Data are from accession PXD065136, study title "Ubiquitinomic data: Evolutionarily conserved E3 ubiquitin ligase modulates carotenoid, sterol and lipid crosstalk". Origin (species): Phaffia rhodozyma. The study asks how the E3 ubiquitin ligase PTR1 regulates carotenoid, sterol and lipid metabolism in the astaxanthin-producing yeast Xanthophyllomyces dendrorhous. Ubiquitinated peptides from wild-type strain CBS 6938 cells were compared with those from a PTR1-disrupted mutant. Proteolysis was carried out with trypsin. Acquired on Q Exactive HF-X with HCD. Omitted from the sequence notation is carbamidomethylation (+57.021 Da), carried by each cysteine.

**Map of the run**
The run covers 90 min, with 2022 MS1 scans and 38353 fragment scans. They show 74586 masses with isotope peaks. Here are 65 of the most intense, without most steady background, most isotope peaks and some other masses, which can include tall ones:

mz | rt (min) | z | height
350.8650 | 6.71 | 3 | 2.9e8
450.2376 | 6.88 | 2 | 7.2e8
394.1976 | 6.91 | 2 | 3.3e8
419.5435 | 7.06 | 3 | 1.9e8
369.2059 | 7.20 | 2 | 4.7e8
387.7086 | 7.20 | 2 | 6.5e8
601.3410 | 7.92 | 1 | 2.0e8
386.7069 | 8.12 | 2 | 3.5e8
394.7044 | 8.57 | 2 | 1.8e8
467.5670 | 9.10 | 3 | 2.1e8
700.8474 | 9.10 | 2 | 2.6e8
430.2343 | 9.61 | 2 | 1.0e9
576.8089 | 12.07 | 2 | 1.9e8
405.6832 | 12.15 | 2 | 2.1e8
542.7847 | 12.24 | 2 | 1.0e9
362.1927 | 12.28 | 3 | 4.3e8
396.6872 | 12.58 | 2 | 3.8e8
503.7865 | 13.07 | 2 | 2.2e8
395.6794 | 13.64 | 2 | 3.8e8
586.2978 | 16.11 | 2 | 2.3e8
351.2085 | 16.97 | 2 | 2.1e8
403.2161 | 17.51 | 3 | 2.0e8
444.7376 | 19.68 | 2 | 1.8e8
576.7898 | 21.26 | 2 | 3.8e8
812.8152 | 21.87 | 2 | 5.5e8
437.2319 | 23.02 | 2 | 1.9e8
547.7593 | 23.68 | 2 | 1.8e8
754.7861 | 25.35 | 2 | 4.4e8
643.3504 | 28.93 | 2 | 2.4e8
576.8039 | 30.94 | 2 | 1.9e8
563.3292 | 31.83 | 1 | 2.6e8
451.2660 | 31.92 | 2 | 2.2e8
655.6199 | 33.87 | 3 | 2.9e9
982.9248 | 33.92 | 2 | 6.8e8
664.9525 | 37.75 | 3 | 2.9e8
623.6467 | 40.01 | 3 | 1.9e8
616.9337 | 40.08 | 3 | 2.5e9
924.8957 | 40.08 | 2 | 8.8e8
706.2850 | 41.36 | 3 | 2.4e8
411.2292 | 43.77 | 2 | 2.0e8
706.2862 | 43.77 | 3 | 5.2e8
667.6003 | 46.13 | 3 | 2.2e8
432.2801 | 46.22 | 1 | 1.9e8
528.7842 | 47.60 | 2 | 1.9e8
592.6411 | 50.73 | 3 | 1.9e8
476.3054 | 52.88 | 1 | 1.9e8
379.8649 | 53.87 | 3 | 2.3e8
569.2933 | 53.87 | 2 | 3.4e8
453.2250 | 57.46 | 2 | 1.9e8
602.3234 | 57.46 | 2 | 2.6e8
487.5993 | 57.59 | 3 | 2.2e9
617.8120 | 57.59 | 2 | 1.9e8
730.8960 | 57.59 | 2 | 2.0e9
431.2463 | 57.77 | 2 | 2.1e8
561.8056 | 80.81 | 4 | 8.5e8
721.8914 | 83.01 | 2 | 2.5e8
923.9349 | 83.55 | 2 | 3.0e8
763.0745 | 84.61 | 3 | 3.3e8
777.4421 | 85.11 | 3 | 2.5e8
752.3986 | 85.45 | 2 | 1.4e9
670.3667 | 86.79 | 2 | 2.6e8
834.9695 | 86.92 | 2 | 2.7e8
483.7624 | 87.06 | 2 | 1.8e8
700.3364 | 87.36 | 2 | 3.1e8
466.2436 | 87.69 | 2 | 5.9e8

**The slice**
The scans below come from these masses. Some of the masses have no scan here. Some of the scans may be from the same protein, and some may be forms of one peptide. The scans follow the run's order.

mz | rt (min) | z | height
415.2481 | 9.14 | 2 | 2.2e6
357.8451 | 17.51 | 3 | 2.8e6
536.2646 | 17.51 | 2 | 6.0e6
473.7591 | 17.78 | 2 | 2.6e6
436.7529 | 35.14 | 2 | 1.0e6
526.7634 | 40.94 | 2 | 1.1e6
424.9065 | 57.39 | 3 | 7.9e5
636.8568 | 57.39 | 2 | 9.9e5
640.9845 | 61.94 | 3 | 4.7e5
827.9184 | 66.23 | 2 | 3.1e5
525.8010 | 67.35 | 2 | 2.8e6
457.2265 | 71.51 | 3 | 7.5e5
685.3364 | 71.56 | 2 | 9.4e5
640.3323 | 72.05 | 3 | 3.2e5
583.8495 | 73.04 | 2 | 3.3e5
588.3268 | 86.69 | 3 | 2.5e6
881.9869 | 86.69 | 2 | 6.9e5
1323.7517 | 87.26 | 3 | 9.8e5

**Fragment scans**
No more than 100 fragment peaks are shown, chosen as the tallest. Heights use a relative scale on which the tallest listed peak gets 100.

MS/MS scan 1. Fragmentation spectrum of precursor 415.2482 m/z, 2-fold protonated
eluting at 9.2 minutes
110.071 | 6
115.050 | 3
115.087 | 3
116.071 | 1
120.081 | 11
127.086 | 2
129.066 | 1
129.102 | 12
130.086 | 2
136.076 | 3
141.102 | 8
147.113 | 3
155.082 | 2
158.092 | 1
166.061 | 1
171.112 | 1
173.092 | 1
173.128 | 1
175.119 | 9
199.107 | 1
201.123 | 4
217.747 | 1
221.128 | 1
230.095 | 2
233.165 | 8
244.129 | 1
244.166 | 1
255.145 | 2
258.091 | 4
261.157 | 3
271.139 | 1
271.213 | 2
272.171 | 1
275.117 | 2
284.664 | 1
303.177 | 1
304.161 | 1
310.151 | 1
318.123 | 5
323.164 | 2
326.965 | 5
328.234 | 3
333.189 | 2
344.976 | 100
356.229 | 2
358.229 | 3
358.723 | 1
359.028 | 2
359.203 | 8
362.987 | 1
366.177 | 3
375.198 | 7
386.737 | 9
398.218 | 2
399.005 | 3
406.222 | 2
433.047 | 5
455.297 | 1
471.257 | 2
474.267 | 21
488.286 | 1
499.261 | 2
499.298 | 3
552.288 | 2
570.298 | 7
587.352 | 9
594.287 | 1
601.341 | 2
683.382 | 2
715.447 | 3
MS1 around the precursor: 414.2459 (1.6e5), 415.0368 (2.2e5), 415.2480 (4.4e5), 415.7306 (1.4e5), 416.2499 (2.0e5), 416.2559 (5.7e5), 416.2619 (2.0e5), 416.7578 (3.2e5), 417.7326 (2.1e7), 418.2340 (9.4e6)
Best match: [Carbamyl]-AVKLAER
Assignment confidence: 40%
Source protein: TPR-containing nuclear phosphoprotein that regulates K( ) uptake (A0A0F7SEY4, Phaffia rhodozyma), if the peptide is right
What each peak is:
y1: 175.119
y3: 375.198
b1: 115.050
y6 2+: 358.229
y6: 715.447
y4-NH3: 471.257
b4: 455.297
y1-NH3: 158.092
y4: 488.286
y2: 304.161

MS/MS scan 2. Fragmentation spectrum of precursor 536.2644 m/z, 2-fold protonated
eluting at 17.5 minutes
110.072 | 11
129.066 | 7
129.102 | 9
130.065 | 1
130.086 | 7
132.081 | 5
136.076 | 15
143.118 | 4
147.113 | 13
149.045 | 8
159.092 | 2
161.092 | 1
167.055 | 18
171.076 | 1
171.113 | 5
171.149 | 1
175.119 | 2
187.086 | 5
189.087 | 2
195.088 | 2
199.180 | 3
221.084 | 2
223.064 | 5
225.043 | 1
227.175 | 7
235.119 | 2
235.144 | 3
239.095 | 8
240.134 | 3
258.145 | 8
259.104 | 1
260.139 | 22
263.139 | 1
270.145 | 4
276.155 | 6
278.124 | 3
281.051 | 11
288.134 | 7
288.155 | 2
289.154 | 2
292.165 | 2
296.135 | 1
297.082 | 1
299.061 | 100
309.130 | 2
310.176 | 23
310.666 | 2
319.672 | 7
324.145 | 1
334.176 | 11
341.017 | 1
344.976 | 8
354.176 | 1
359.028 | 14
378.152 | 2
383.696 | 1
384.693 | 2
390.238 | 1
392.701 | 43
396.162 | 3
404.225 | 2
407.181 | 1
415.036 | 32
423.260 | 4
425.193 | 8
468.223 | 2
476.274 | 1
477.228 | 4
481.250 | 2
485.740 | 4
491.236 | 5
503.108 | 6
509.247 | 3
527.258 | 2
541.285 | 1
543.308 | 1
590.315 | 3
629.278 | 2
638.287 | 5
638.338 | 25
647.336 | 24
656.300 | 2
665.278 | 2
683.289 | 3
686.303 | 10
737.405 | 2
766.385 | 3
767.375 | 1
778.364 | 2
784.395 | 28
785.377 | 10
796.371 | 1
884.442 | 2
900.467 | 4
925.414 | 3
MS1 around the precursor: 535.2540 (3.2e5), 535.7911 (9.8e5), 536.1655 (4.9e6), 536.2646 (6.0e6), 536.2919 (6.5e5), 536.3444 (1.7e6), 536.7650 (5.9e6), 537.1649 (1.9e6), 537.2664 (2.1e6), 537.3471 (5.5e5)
Best match: TWHGNSIEK
Assignment confidence: 99%
Source protein: TPR-containing nuclear phosphoprotein that regulates K( ) uptake (A0A0F7SEY4, Phaffia rhodozyma)
What each peak is:
y7 2+: 392.701
y7: 784.395
y6: 647.336
a2: 260.139
y1: 147.113
H immonium: 110.072
y1-H2O: 129.102
y2-H2O: 258.145
b3: 425.193
b2: 288.134
y1-NH3: 130.086
y2: 276.155
y8 2+: 485.740
y8-NH3 2+: 477.228
b6: 683.289
y7-H2O: 766.385
internal HGNS: 396.162
b8: 925.414
y5: 590.315
b7-H2O: 778.364
b6-H2O: 665.278
internal HGN: 309.130
p-H2O 2+: 527.258
W immonium: 159.092
b3-H2O: 407.181
y4: 476.274
y7-H2O 2+: 383.696
b7: 796.371
internal GNS: 259.104

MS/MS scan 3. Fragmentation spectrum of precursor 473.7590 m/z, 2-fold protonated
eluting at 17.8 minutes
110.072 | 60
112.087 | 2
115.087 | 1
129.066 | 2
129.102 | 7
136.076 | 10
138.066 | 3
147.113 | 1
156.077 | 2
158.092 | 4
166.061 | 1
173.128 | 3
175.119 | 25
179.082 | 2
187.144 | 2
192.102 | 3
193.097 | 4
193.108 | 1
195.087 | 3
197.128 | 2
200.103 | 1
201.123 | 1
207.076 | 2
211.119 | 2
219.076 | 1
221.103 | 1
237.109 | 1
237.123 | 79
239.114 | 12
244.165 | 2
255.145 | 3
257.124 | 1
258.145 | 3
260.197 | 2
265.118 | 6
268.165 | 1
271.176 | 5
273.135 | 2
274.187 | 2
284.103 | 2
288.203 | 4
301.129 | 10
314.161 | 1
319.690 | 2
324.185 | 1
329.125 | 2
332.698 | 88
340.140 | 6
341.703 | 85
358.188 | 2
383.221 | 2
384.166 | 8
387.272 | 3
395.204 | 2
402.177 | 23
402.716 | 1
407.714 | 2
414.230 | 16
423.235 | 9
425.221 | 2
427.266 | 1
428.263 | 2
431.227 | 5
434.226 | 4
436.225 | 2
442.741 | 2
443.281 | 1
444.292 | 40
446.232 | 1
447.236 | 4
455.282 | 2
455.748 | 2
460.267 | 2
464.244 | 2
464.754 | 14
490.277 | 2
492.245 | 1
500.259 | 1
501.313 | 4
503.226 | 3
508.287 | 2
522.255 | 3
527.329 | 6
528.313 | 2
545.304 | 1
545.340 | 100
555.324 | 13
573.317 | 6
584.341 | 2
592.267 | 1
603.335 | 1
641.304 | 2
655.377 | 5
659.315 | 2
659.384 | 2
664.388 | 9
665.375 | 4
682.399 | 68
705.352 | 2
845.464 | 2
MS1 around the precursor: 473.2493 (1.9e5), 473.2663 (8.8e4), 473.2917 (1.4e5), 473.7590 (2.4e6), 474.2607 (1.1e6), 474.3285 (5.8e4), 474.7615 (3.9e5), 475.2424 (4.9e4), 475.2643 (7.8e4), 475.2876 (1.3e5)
Best match: TYHTGVIR
Assignment confidence: 99%
Source protein: Transcription factor, component of CCR4 transcriptional complex (A0A0F7SLA0, Phaffia rhodozyma)
What each peak is:
y5: 545.340
y6-H2O 2+: 332.698
y6 2+: 341.703
a2: 237.123
y6: 682.399
H immonium: 110.072
y4: 444.292
y1: 175.119
b3: 402.177
y7-H2O 2+: 414.230
p-H2O 2+: 464.754
internal HT: 239.114
Y immonium: 136.076
internal YH: 301.129
y6-H2O: 664.388
y7 2+: 423.235
b3-H2O: 384.166
b2: 265.118
y5-H2O: 527.329
y2-NH3: 271.176
y6-NH3: 665.375
y2: 288.203
y1-NH3: 158.092
y3: 387.272
internal TGV: 258.145
b4: 503.226
internal HTGV: 395.204
y5-NH3: 528.313
internal HT-CO: 211.119
y7: 845.464
internal YH-CO: 273.135
b6: 659.315
b6-H2O: 641.304
R-NH3 immonium: 112.087
internal HT-H2O: 221.103
y4-NH3: 427.266

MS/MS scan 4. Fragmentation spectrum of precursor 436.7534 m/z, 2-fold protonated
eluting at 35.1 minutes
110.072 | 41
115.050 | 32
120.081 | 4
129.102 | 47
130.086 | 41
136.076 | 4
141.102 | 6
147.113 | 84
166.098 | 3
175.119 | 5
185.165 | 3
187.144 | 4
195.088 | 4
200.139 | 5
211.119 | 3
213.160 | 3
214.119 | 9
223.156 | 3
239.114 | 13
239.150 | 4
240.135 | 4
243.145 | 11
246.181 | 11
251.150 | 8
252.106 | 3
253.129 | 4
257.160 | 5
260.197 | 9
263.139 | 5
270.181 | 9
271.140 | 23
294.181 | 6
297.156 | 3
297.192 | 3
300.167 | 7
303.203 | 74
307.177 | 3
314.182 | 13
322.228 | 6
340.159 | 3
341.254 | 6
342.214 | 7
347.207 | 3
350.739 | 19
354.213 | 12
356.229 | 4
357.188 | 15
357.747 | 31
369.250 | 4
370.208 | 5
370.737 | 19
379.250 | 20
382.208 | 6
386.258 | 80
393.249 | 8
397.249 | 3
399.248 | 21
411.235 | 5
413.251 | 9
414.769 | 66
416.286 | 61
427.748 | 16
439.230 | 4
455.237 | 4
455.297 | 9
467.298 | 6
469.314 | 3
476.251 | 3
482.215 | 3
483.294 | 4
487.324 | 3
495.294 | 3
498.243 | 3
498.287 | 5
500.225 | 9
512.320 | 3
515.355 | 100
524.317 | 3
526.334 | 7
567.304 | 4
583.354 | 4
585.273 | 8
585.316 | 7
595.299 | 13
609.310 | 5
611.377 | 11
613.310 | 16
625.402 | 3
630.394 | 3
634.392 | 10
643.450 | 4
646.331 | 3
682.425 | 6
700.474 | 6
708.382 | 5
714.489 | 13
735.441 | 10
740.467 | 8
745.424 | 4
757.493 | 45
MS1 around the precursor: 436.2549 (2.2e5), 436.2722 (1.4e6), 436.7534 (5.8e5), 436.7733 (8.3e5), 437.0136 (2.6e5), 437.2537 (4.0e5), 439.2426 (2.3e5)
Best match: HTFGGIIK
Assignment confidence: 99%
Source protein: TPR-containing nuclear phosphoprotein that regulates K( ) uptake (A0A0F7SEY4, Phaffia rhodozyma)
What each peak is:
y1: 147.113
y1-H2O: 129.102
H immonium: 110.072
y1-NH3: 130.086
p-H2O 2+: 427.748
b6: 613.310
b6-H2O: 595.299
b2: 239.114
y7: 735.441
y6: 634.392
y2: 260.197
b5: 500.225
a6: 585.316
b7-H2O: 708.382
F immonium: 120.081
y5: 487.324
b5-H2O: 482.215
a2: 211.119

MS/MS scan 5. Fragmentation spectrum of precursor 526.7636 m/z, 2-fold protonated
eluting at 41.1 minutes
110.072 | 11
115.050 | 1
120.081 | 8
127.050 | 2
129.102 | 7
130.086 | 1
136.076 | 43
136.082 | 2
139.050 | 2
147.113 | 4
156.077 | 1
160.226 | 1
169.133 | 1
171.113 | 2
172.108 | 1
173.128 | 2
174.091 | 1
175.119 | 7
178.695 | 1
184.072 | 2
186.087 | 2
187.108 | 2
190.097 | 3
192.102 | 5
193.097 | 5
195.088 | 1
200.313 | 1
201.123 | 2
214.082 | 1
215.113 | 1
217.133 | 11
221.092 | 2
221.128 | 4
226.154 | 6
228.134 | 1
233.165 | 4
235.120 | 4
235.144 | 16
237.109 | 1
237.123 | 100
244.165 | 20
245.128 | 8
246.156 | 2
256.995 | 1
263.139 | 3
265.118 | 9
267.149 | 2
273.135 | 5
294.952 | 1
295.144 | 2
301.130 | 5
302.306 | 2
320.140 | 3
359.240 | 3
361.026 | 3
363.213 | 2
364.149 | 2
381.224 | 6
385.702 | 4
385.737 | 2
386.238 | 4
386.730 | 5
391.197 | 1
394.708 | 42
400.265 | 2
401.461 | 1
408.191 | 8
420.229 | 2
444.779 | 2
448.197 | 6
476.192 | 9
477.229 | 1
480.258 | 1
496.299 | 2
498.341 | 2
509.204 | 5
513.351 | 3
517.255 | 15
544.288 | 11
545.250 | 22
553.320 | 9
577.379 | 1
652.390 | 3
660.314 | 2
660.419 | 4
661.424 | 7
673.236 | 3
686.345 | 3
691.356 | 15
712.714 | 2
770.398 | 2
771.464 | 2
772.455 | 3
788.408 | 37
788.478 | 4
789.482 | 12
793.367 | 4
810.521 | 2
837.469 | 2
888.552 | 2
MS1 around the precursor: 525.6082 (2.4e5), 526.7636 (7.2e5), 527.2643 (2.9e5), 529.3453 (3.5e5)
Best match: TYPFYHPK
Assignment confidence: 99%
Source protein: Transcription factor of the Forkhead/HNF3 family (A0A0F7SHY2, Phaffia rhodozyma)
What each peak is:
a2: 237.123
Y immonium: 136.076
y6 2+: 394.708
y6: 788.408
internal PFYH: 545.250
y2: 244.165
y5: 691.356
H immonium: 110.072
internal PF-CO: 217.133
y4: 544.288
b2: 265.118
internal YPF: 408.191
F immonium: 120.081
internal PF: 245.128
y1-H2O: 129.102
y3: 381.224
y2-H2O: 226.154
internal FYH: 448.197
internal YH-CO: 273.135
internal YH: 301.130
y1: 147.113
internal HP: 235.120
y3-H2O: 363.213
y1-NH3: 130.086

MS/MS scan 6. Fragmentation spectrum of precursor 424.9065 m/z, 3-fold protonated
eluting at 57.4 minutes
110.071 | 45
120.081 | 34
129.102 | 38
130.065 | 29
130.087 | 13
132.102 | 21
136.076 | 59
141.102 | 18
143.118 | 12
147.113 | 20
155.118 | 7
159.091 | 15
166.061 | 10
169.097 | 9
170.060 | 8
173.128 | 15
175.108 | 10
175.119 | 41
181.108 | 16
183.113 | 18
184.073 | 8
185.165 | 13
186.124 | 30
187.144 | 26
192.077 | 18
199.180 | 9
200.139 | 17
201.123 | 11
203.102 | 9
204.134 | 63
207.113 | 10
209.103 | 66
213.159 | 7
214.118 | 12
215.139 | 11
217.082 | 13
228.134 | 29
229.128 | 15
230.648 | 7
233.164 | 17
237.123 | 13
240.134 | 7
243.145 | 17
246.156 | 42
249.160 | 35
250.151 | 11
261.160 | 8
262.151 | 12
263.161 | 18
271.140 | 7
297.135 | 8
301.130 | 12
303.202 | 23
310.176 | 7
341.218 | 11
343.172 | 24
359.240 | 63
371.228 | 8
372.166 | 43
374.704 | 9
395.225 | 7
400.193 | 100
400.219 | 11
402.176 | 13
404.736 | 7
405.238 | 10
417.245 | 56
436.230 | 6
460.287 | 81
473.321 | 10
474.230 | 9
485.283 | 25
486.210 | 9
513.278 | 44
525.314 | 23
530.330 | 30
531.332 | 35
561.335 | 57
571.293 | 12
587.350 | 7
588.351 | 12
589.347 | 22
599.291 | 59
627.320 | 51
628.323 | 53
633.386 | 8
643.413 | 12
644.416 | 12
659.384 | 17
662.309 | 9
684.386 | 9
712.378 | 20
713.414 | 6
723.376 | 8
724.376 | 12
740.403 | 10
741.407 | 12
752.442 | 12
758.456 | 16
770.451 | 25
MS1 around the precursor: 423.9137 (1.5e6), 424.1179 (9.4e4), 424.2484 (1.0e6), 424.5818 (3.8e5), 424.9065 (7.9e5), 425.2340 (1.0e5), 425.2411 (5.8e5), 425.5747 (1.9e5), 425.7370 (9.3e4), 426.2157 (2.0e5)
Best match: AHYIGGLTTLAR
Assignment confidence: 98%
Source protein: TPR-containing nuclear phosphoprotein that regulates K( ) uptake (A0A0F7SEY4, Phaffia rhodozyma)
What each peak is:
y4: 460.287
b2: 209.103
y3: 359.240
Y immonium: 136.076
b6: 599.291
y5: 561.335
H immonium: 110.071
b3: 372.166
y2: 246.156
y1: 175.119
internal IGG: 228.134
y8-H2O: 770.451
b7: 712.378
a2: 181.108
y2-NH3: 229.128
internal IGGL: 341.218
a7: 684.386
y4 2+: 230.648

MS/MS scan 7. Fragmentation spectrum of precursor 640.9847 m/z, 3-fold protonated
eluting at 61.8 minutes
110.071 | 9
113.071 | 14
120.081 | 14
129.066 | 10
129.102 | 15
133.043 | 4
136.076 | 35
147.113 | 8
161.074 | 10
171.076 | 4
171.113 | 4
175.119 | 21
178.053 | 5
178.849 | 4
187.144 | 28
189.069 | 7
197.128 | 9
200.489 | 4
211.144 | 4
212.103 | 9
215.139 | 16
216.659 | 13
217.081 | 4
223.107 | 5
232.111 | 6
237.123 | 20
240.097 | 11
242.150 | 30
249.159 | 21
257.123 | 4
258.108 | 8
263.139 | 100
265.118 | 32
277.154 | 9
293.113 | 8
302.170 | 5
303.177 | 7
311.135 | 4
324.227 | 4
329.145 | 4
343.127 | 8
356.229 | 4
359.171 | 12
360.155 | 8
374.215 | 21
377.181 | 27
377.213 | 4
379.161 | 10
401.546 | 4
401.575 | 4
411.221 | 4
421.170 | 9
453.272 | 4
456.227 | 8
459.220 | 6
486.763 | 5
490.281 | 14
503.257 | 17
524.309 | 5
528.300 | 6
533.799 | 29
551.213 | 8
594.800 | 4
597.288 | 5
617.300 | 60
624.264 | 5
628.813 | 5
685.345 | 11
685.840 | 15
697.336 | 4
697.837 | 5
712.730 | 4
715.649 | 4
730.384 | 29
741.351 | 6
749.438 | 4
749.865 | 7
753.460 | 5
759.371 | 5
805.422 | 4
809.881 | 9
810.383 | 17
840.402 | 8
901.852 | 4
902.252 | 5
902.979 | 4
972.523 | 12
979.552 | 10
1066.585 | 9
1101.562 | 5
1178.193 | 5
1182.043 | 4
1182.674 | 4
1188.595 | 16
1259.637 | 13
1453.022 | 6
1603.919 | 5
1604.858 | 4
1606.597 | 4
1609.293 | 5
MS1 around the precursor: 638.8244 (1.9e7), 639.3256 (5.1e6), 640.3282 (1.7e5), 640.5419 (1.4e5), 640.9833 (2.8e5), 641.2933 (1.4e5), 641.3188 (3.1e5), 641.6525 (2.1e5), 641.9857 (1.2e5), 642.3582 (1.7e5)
Best match: GALYEQASEK[GG]INEAQR
Assignment confidence: 99%
Source protein: TPR-containing nuclear phosphoprotein that regulates K( ) uptake (A0A0F7SEY4, Phaffia rhodozyma)
What each peak is:
y5: 617.300
Y immonium: 136.076
b3: 242.150
y6: 730.384
y3: 374.215
y1: 175.119
y4: 503.257
b14 2+ M+1: 810.383
y9: 1188.595
y11-NH3 2+: 685.840
y10: 1259.637
y7: 972.523
y11-H2O 2+: 685.345
b2: 129.066
internal YEQ: 421.170
b14 2+: 809.881
y13 2+: 840.402
y2: 303.177
y12-H2O 2+: 749.865
internal SEK[GG]: 459.220
y7 2+: 486.763
y8: 1101.562
internal EQA-H2O: 311.135
y9 2+: 594.800
internal EQA: 329.145

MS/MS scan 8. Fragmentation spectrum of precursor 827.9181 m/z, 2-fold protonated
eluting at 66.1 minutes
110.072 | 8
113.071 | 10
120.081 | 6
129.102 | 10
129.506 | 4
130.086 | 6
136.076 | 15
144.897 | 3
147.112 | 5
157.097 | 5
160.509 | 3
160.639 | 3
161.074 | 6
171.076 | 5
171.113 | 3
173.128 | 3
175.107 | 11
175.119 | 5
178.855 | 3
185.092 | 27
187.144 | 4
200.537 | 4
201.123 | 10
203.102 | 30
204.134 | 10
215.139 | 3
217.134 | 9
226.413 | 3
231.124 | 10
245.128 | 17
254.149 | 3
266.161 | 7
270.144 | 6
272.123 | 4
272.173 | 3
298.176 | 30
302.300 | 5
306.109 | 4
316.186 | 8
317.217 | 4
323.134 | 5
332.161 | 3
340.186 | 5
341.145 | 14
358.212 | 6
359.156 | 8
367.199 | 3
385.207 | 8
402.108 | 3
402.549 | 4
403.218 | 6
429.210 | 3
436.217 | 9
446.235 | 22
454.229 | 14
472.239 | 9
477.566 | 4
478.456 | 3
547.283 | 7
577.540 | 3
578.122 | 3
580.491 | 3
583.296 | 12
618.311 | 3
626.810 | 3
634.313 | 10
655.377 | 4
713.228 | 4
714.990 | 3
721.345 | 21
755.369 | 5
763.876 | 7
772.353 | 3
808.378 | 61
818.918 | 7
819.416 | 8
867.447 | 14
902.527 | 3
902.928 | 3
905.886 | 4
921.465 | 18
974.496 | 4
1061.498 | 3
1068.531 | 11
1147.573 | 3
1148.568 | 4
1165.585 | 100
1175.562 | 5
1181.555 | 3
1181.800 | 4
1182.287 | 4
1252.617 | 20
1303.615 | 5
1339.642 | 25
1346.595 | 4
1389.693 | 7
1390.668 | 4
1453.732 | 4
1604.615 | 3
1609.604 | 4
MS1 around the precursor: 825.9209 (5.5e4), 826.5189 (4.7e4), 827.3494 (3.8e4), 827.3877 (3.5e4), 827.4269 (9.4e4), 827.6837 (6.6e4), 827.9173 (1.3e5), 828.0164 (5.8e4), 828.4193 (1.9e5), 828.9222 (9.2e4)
Best match: TTLSSPFISSSTPSSR
Assignment confidence: 99%
Source protein: Predicted short chain-type dehydrogenase (A0A0F7SMJ1, Phaffia rhodozyma)
What each peak is:
y11: 1165.585
y8: 808.378
b2: 203.102
b3-H2O: 298.176
b2-H2O: 185.092
y13: 1339.642
y4: 446.235
y7: 721.345
y12: 1252.617
y9: 921.465
internal PF: 245.128
y11 2+: 583.296
a2: 175.107
y10: 1068.531
internal LS: 201.123
y6: 634.313
b5-H2O: 472.239
internal PF-CO: 217.134
b3: 316.186
b4-H2O: 385.207
p-H2O 2+ M+1: 819.416
y5: 547.283
p-H2O 2+: 818.918
internal PFI: 358.212
b4: 403.218
F immonium: 120.081
y1: 175.119
internal SSP: 272.123
internal TL-CO: 187.144
y11-H2O M+1: 1148.568
internal SPF: 332.161
y12 2+: 626.810
internal LS-CO: 173.128
internal TL: 215.139
y11-H2O: 1147.573
y4-NH3: 429.210

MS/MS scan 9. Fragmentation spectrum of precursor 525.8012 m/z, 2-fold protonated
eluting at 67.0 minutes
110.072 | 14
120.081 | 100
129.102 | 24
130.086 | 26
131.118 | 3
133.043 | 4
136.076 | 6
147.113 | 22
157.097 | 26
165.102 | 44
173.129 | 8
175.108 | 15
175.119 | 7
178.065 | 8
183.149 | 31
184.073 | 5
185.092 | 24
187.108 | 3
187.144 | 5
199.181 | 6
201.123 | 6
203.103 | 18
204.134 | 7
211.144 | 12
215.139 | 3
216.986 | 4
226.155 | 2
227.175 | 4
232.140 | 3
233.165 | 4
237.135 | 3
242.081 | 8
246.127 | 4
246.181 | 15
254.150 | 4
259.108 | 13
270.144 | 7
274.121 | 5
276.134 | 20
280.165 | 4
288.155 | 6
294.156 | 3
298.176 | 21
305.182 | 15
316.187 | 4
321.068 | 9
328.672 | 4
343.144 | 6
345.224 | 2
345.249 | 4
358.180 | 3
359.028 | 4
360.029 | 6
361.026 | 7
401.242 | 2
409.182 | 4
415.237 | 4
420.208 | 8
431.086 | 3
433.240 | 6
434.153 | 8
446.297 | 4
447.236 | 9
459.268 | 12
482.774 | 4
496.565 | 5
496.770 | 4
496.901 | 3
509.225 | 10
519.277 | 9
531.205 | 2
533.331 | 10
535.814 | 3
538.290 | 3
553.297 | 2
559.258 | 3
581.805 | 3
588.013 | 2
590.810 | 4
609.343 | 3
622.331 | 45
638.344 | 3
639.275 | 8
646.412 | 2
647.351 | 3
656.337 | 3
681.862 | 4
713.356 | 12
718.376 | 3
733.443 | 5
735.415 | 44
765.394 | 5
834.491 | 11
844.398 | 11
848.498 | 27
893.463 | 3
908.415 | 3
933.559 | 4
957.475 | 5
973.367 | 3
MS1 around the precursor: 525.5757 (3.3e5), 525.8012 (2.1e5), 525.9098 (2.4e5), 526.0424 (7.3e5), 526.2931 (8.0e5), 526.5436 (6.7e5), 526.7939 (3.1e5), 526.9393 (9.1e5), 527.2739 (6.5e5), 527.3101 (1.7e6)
Best match: TTILYNLGR
Assignment confidence: 99%
Source protein: TPR-containing nuclear phosphoprotein that regulates K( ) uptake (A0A0F7SEY4, Phaffia rhodozyma)
What each peak is:
y5: 622.331
y6: 735.415
y7: 848.498
b2-H2O: 185.092
b3-H2O: 298.176
b2: 203.103
a2: 175.108
y4: 459.268
y1: 175.119
Y immonium: 136.076
b3: 316.187
y2: 232.140
y3: 345.224
Another precursor seems to contribute: SPICCIMGHVDTGK, 3+, precursor 525.58. Ions: y1 147.113, y2 204.134, y3 305.182, y4 420.208, y5 519.277, y6 656.337, y7 713.356, y8 844.398

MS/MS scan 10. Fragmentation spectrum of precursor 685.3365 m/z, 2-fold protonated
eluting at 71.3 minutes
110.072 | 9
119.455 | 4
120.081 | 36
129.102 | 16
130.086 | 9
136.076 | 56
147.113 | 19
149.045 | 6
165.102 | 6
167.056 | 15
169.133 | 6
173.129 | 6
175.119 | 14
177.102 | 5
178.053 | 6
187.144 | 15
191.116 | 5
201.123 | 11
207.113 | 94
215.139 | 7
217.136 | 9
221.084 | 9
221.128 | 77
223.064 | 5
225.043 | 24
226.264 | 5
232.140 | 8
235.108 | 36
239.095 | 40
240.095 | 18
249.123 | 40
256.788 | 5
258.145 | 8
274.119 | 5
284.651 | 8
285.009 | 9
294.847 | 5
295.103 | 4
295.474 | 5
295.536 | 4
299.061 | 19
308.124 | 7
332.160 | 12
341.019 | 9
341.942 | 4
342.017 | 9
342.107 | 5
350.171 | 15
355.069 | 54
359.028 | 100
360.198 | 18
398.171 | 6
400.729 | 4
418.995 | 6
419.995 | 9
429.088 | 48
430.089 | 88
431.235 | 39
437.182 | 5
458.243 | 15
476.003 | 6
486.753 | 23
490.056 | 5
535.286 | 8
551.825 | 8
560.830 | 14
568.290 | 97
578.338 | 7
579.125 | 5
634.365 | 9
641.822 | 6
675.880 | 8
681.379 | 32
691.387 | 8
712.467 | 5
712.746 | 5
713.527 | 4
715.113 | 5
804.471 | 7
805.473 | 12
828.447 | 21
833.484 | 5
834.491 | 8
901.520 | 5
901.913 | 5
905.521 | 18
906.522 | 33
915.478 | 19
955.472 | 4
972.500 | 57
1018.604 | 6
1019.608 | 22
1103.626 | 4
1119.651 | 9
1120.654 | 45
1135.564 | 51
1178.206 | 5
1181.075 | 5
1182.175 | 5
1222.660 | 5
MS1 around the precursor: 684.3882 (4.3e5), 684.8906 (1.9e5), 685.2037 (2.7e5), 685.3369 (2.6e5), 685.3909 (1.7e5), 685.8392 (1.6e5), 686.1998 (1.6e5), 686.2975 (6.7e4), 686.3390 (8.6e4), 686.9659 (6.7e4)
Best match: SFYGSFLHAQGR
Assignment confidence: 99%
Source protein: Transcription factor, component of CCR4 transcriptional complex (A0A0F7SLA0, Phaffia rhodozyma)
What each peak is:
y5: 568.290
a2: 207.113
y9: 972.500
Y immonium: 136.076
y10: 1135.564
y4: 431.235
b2: 235.108
F immonium: 120.081
y6: 681.379
y9 2+: 486.753
y7: 828.447
y8: 915.478
y3: 360.198
y8 2+: 458.243
y1: 175.119
H immonium: 110.072
y2: 232.140
internal YGS: 308.124
b3: 398.171
y11 2+: 641.822
b4-H2O: 437.182
y9-NH3: 955.472
Another precursor seems to contribute: TFTLTLRPYQK, 2+, precursor 684.39. Ions: y1 147.113, b2 249.123, b3 350.171, y4 535.286, y5 691.387, y6 804.471, b7 833.484, y7 905.521, y8 1018.604, y9 1119.651

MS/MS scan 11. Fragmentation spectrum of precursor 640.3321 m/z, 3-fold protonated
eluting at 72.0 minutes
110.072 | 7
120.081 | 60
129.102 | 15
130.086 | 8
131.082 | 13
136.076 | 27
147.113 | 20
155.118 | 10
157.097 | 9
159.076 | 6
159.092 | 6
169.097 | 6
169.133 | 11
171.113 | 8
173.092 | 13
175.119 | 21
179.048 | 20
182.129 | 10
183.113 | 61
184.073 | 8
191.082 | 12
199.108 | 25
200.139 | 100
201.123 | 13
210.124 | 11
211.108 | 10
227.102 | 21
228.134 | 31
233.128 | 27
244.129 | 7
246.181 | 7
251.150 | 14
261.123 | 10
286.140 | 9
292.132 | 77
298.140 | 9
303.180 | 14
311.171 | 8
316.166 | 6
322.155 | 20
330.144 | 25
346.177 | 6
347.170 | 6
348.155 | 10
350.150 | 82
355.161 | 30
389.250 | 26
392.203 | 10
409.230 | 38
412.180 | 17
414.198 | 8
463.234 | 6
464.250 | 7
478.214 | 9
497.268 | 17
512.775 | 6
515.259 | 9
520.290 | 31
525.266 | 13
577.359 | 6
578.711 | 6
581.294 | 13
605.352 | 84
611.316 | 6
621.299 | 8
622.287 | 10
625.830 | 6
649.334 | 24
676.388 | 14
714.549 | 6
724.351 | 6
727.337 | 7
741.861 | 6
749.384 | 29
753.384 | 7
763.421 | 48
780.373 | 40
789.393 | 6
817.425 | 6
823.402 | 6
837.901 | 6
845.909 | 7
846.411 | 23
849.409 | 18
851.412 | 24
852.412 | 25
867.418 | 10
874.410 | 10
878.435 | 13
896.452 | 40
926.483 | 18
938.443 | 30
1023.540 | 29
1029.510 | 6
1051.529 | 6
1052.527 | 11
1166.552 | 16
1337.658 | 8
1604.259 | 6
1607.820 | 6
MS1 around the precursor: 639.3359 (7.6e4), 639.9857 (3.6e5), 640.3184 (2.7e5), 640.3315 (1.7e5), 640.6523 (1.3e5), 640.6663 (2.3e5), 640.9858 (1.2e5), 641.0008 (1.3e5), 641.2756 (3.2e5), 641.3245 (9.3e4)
Best match: TPSPPTPAFPYSAPVPHR
Assignment confidence: 99%
Source protein: Transcription factor, component of CCR4 transcriptional complex (A0A0F7SLA0, Phaffia rhodozyma)
What each peak is:
y5: 605.352
F immonium: 120.081
y7: 763.421
b9: 896.452
y3: 409.230
y9: 1023.540
b8: 749.384
Y immonium: 136.076
b2: 199.108
internal PYS-H2O: 330.144
y1: 175.119
y8: 926.483
y5 2+: 303.180
y6: 676.388
b6: 581.294
b9-H2O: 878.435
y3-NH3: 392.203
internal PYS: 348.155
b3: 286.140
a2: 171.113
H immonium: 110.072
internal PPTPA: 464.250
internal PPTPAF: 611.316
internal PAF: 316.166
b16: 1607.820
y15 2+: 817.425

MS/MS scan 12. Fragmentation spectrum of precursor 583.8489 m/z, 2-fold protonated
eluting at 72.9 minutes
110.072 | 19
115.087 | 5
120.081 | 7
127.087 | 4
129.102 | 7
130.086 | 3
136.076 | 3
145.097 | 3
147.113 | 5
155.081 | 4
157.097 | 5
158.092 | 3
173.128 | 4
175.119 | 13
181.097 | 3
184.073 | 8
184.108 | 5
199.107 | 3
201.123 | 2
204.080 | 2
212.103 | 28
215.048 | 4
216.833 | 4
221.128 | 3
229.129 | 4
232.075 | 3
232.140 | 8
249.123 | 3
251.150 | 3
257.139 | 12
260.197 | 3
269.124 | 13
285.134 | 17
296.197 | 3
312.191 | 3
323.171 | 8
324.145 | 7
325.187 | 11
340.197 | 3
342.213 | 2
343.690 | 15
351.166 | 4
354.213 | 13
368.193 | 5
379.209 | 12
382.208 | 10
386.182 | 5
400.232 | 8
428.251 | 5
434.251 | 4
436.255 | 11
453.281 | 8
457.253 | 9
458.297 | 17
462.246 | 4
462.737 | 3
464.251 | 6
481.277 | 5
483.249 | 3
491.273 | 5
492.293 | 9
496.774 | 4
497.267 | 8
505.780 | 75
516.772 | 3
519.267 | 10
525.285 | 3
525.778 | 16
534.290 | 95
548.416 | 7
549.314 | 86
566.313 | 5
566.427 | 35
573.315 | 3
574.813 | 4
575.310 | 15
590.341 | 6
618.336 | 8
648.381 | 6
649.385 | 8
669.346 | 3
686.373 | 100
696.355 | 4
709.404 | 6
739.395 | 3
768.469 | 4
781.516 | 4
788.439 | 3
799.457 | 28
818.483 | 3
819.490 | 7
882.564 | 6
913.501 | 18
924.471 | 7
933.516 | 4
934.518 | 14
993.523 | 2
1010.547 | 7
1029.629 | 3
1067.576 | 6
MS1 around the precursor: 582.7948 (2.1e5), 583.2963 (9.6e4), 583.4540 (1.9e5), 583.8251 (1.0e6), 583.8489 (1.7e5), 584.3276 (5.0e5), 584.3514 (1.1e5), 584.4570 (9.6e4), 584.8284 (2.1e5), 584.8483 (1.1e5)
Best match: HFTPLIPTIK
Assignment confidence: 90%
Source protein: Predicted short chain-type dehydrogenase (A0A0F7SMJ1, Phaffia rhodozyma)
What each peak is:
H immonium: 110.072
b2: 285.134
y4: 458.297
a2: 257.139
y1-H2O: 129.102
F immonium: 120.081
b6: 709.404
y8: 882.564
y1: 147.113
b3: 386.182
y7: 781.516
y2: 260.197
b7-H2O: 788.439
y1-NH3: 130.086
y9: 1029.629

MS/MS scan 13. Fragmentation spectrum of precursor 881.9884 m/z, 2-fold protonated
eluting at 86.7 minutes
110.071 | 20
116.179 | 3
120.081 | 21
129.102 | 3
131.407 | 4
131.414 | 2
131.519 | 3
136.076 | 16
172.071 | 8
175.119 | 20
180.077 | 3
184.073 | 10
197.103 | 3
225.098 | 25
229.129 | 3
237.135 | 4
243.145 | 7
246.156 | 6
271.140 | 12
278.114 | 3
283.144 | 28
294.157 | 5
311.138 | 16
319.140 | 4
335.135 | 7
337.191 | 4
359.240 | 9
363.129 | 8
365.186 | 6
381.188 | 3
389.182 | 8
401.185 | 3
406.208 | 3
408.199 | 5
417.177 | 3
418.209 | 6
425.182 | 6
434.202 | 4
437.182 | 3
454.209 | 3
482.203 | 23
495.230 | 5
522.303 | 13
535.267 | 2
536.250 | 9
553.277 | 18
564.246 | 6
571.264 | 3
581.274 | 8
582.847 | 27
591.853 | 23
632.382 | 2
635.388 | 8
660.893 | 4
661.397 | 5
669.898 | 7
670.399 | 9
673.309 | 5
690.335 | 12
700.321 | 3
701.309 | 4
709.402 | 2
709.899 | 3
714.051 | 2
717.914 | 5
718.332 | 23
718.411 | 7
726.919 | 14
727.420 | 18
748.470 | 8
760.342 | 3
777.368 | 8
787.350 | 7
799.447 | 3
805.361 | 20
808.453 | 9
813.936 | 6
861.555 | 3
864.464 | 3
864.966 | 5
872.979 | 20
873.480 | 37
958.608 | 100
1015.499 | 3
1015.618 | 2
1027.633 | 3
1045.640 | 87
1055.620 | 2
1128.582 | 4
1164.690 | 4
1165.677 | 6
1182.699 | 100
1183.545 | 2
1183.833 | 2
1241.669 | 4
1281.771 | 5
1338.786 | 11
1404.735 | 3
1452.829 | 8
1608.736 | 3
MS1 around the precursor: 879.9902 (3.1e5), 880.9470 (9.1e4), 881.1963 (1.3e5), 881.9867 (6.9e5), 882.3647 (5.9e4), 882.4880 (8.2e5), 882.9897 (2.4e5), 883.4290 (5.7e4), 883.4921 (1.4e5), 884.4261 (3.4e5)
Best match: FYNGVHSPILLYLAR
Assignment confidence: 99%
Source protein: TPR-containing nuclear phosphoprotein that regulates K( ) uptake (A0A0F7SEY4, Phaffia rhodozyma)
What each peak is:
y8: 958.608
y10: 1182.699
y9: 1045.640
p-NH3 2+: 873.480
a2: 283.144
y10-H2O 2+: 582.847
internal HS: 225.098
y10 2+: 591.853
b6: 718.332
b4: 482.203
F immonium: 120.081
b7: 805.361
p-H2O 2+: 872.979
y1: 175.119
H immonium: 110.071
a5: 553.277
y13 2+ M+1: 727.420
Y immonium: 136.076
b2: 311.138
y13 2+: 726.919
y4: 522.303
internal NGV: 271.140
a6: 690.335
y12: 1338.786
y14 2+: 808.453
y12 2+ M+1: 670.399
y3: 359.240
y5: 635.388
y6: 748.470
y13: 1452.829
internal NG: 172.071
a7: 777.368
b5: 581.274
y12 2+: 669.898
b7-H2O: 787.350
internal YNG: 335.135
y13-NH3 2+: 718.411
b3: 425.182
b5-NH3: 564.246
y10-NH3: 1165.677
y2: 246.156
y13-H2O 2+: 717.914
internal NGVH: 408.199
internal GVH: 294.157
y11: 1281.771
y12-H2O 2+ M+1: 661.397
internal YNGV: 434.202
b6-NH3: 701.309
y10-H2O: 1164.690
internal VH: 237.135
b11: 1241.669
b10: 1128.582
y12-H2O 2+: 660.893
internal GVHS: 381.188
y9-H2O: 1027.633
internal YN: 278.114
internal HS-CO: 197.103
b6-H2O: 700.321
y7: 861.555
b12: 1404.735
y2-NH3: 229.129
y14-H2O 2+: 799.447
b9: 1015.499
a4: 454.209
y11-H2O 2+: 632.382

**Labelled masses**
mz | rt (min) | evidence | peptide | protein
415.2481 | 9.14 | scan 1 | [Carbamyl]-AVKLAER (only a guess) | TPR-containing nuclear phosphoprotein that regulates K( ) uptake (A0A0F7SEY4), if the peptide is right
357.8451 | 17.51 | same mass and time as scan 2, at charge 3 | TWHGNSIEK | TPR-containing nuclear phosphoprotein that regulates K( ) uptake (A0A0F7SEY4)
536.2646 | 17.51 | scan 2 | TWHGNSIEK | TPR-containing nuclear phosphoprotein that regulates K( ) uptake (A0A0F7SEY4)
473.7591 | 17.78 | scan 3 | TYHTGVIR | Transcription factor, component of CCR4 transcriptional complex (A0A0F7SLA0)
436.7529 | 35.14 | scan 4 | HTFGGIIK | TPR-containing nuclear phosphoprotein that regulates K( ) uptake (A0A0F7SEY4)
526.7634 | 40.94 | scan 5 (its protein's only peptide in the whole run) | TYPFYHPK | Transcription factor of the Forkhead/HNF3 family (A0A0F7SHY2) (rests on one peptide)
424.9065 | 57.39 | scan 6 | AHYIGGLTTLAR | TPR-containing nuclear phosphoprotein that regulates K( ) uptake (A0A0F7SEY4)
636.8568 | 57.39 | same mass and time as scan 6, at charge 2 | AHYIGGLTTLAR | TPR-containing nuclear phosphoprotein that regulates K( ) uptake (A0A0F7SEY4)
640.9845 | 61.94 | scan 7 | GALYEQASEK[GG]INEAQR | TPR-containing nuclear phosphoprotein that regulates K( ) uptake (A0A0F7SEY4)
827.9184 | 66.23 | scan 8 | TTLSSPFISSSTPSSR | Predicted short chain-type dehydrogenase (A0A0F7SMJ1)
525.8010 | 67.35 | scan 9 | TTILYNLGR | TPR-containing nuclear phosphoprotein that regulates K( ) uptake (A0A0F7SEY4)
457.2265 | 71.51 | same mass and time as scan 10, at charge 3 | SFYGSFLHAQGR | Transcription factor, component of CCR4 transcriptional complex (A0A0F7SLA0)
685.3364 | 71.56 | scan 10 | SFYGSFLHAQGR | Transcription factor, component of CCR4 transcriptional complex (A0A0F7SLA0)
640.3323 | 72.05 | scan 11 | TPSPPTPAFPYSAPVPHR | Transcription factor, component of CCR4 transcriptional complex (A0A0F7SLA0)
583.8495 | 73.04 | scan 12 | HFTPLIPTIK | Predicted short chain-type dehydrogenase (A0A0F7SMJ1)
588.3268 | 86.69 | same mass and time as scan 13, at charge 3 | FYNGVHSPILLYLAR | TPR-containing nuclear phosphoprotein that regulates K( ) uptake (A0A0F7SEY4)
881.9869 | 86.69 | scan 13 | FYNGVHSPILLYLAR | TPR-containing nuclear phosphoprotein that regulates K( ) uptake (A0A0F7SEY4)
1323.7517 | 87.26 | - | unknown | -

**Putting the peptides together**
- Scans 2, 4, 6, 7, 9 and 13: 6 peptides of TPR-containing nuclear phosphoprotein that regulates K( ) uptake (A0A0F7SEY4, Phaffia rhodozyma). These scans cover residues 132-147, 343-354, 402-409, 479-487, 551-559 and 798-812 of its 1113 residues. Scan 1 may belong here too.
- Scans 3, 10 and 11: 3 peptides of Transcription factor, component of CCR4 transcriptional complex (A0A0F7SLA0, Phaffia rhodozyma). These scans cover residues 70-87, 118-129 and 315-322 of its 444 residues.
- Scans 8 and 12: 2 peptides of Predicted short chain-type dehydrogenase (A0A0F7SMJ1, Phaffia rhodozyma). These scans cover residues 131-140 and 213-228 of its 268 residues.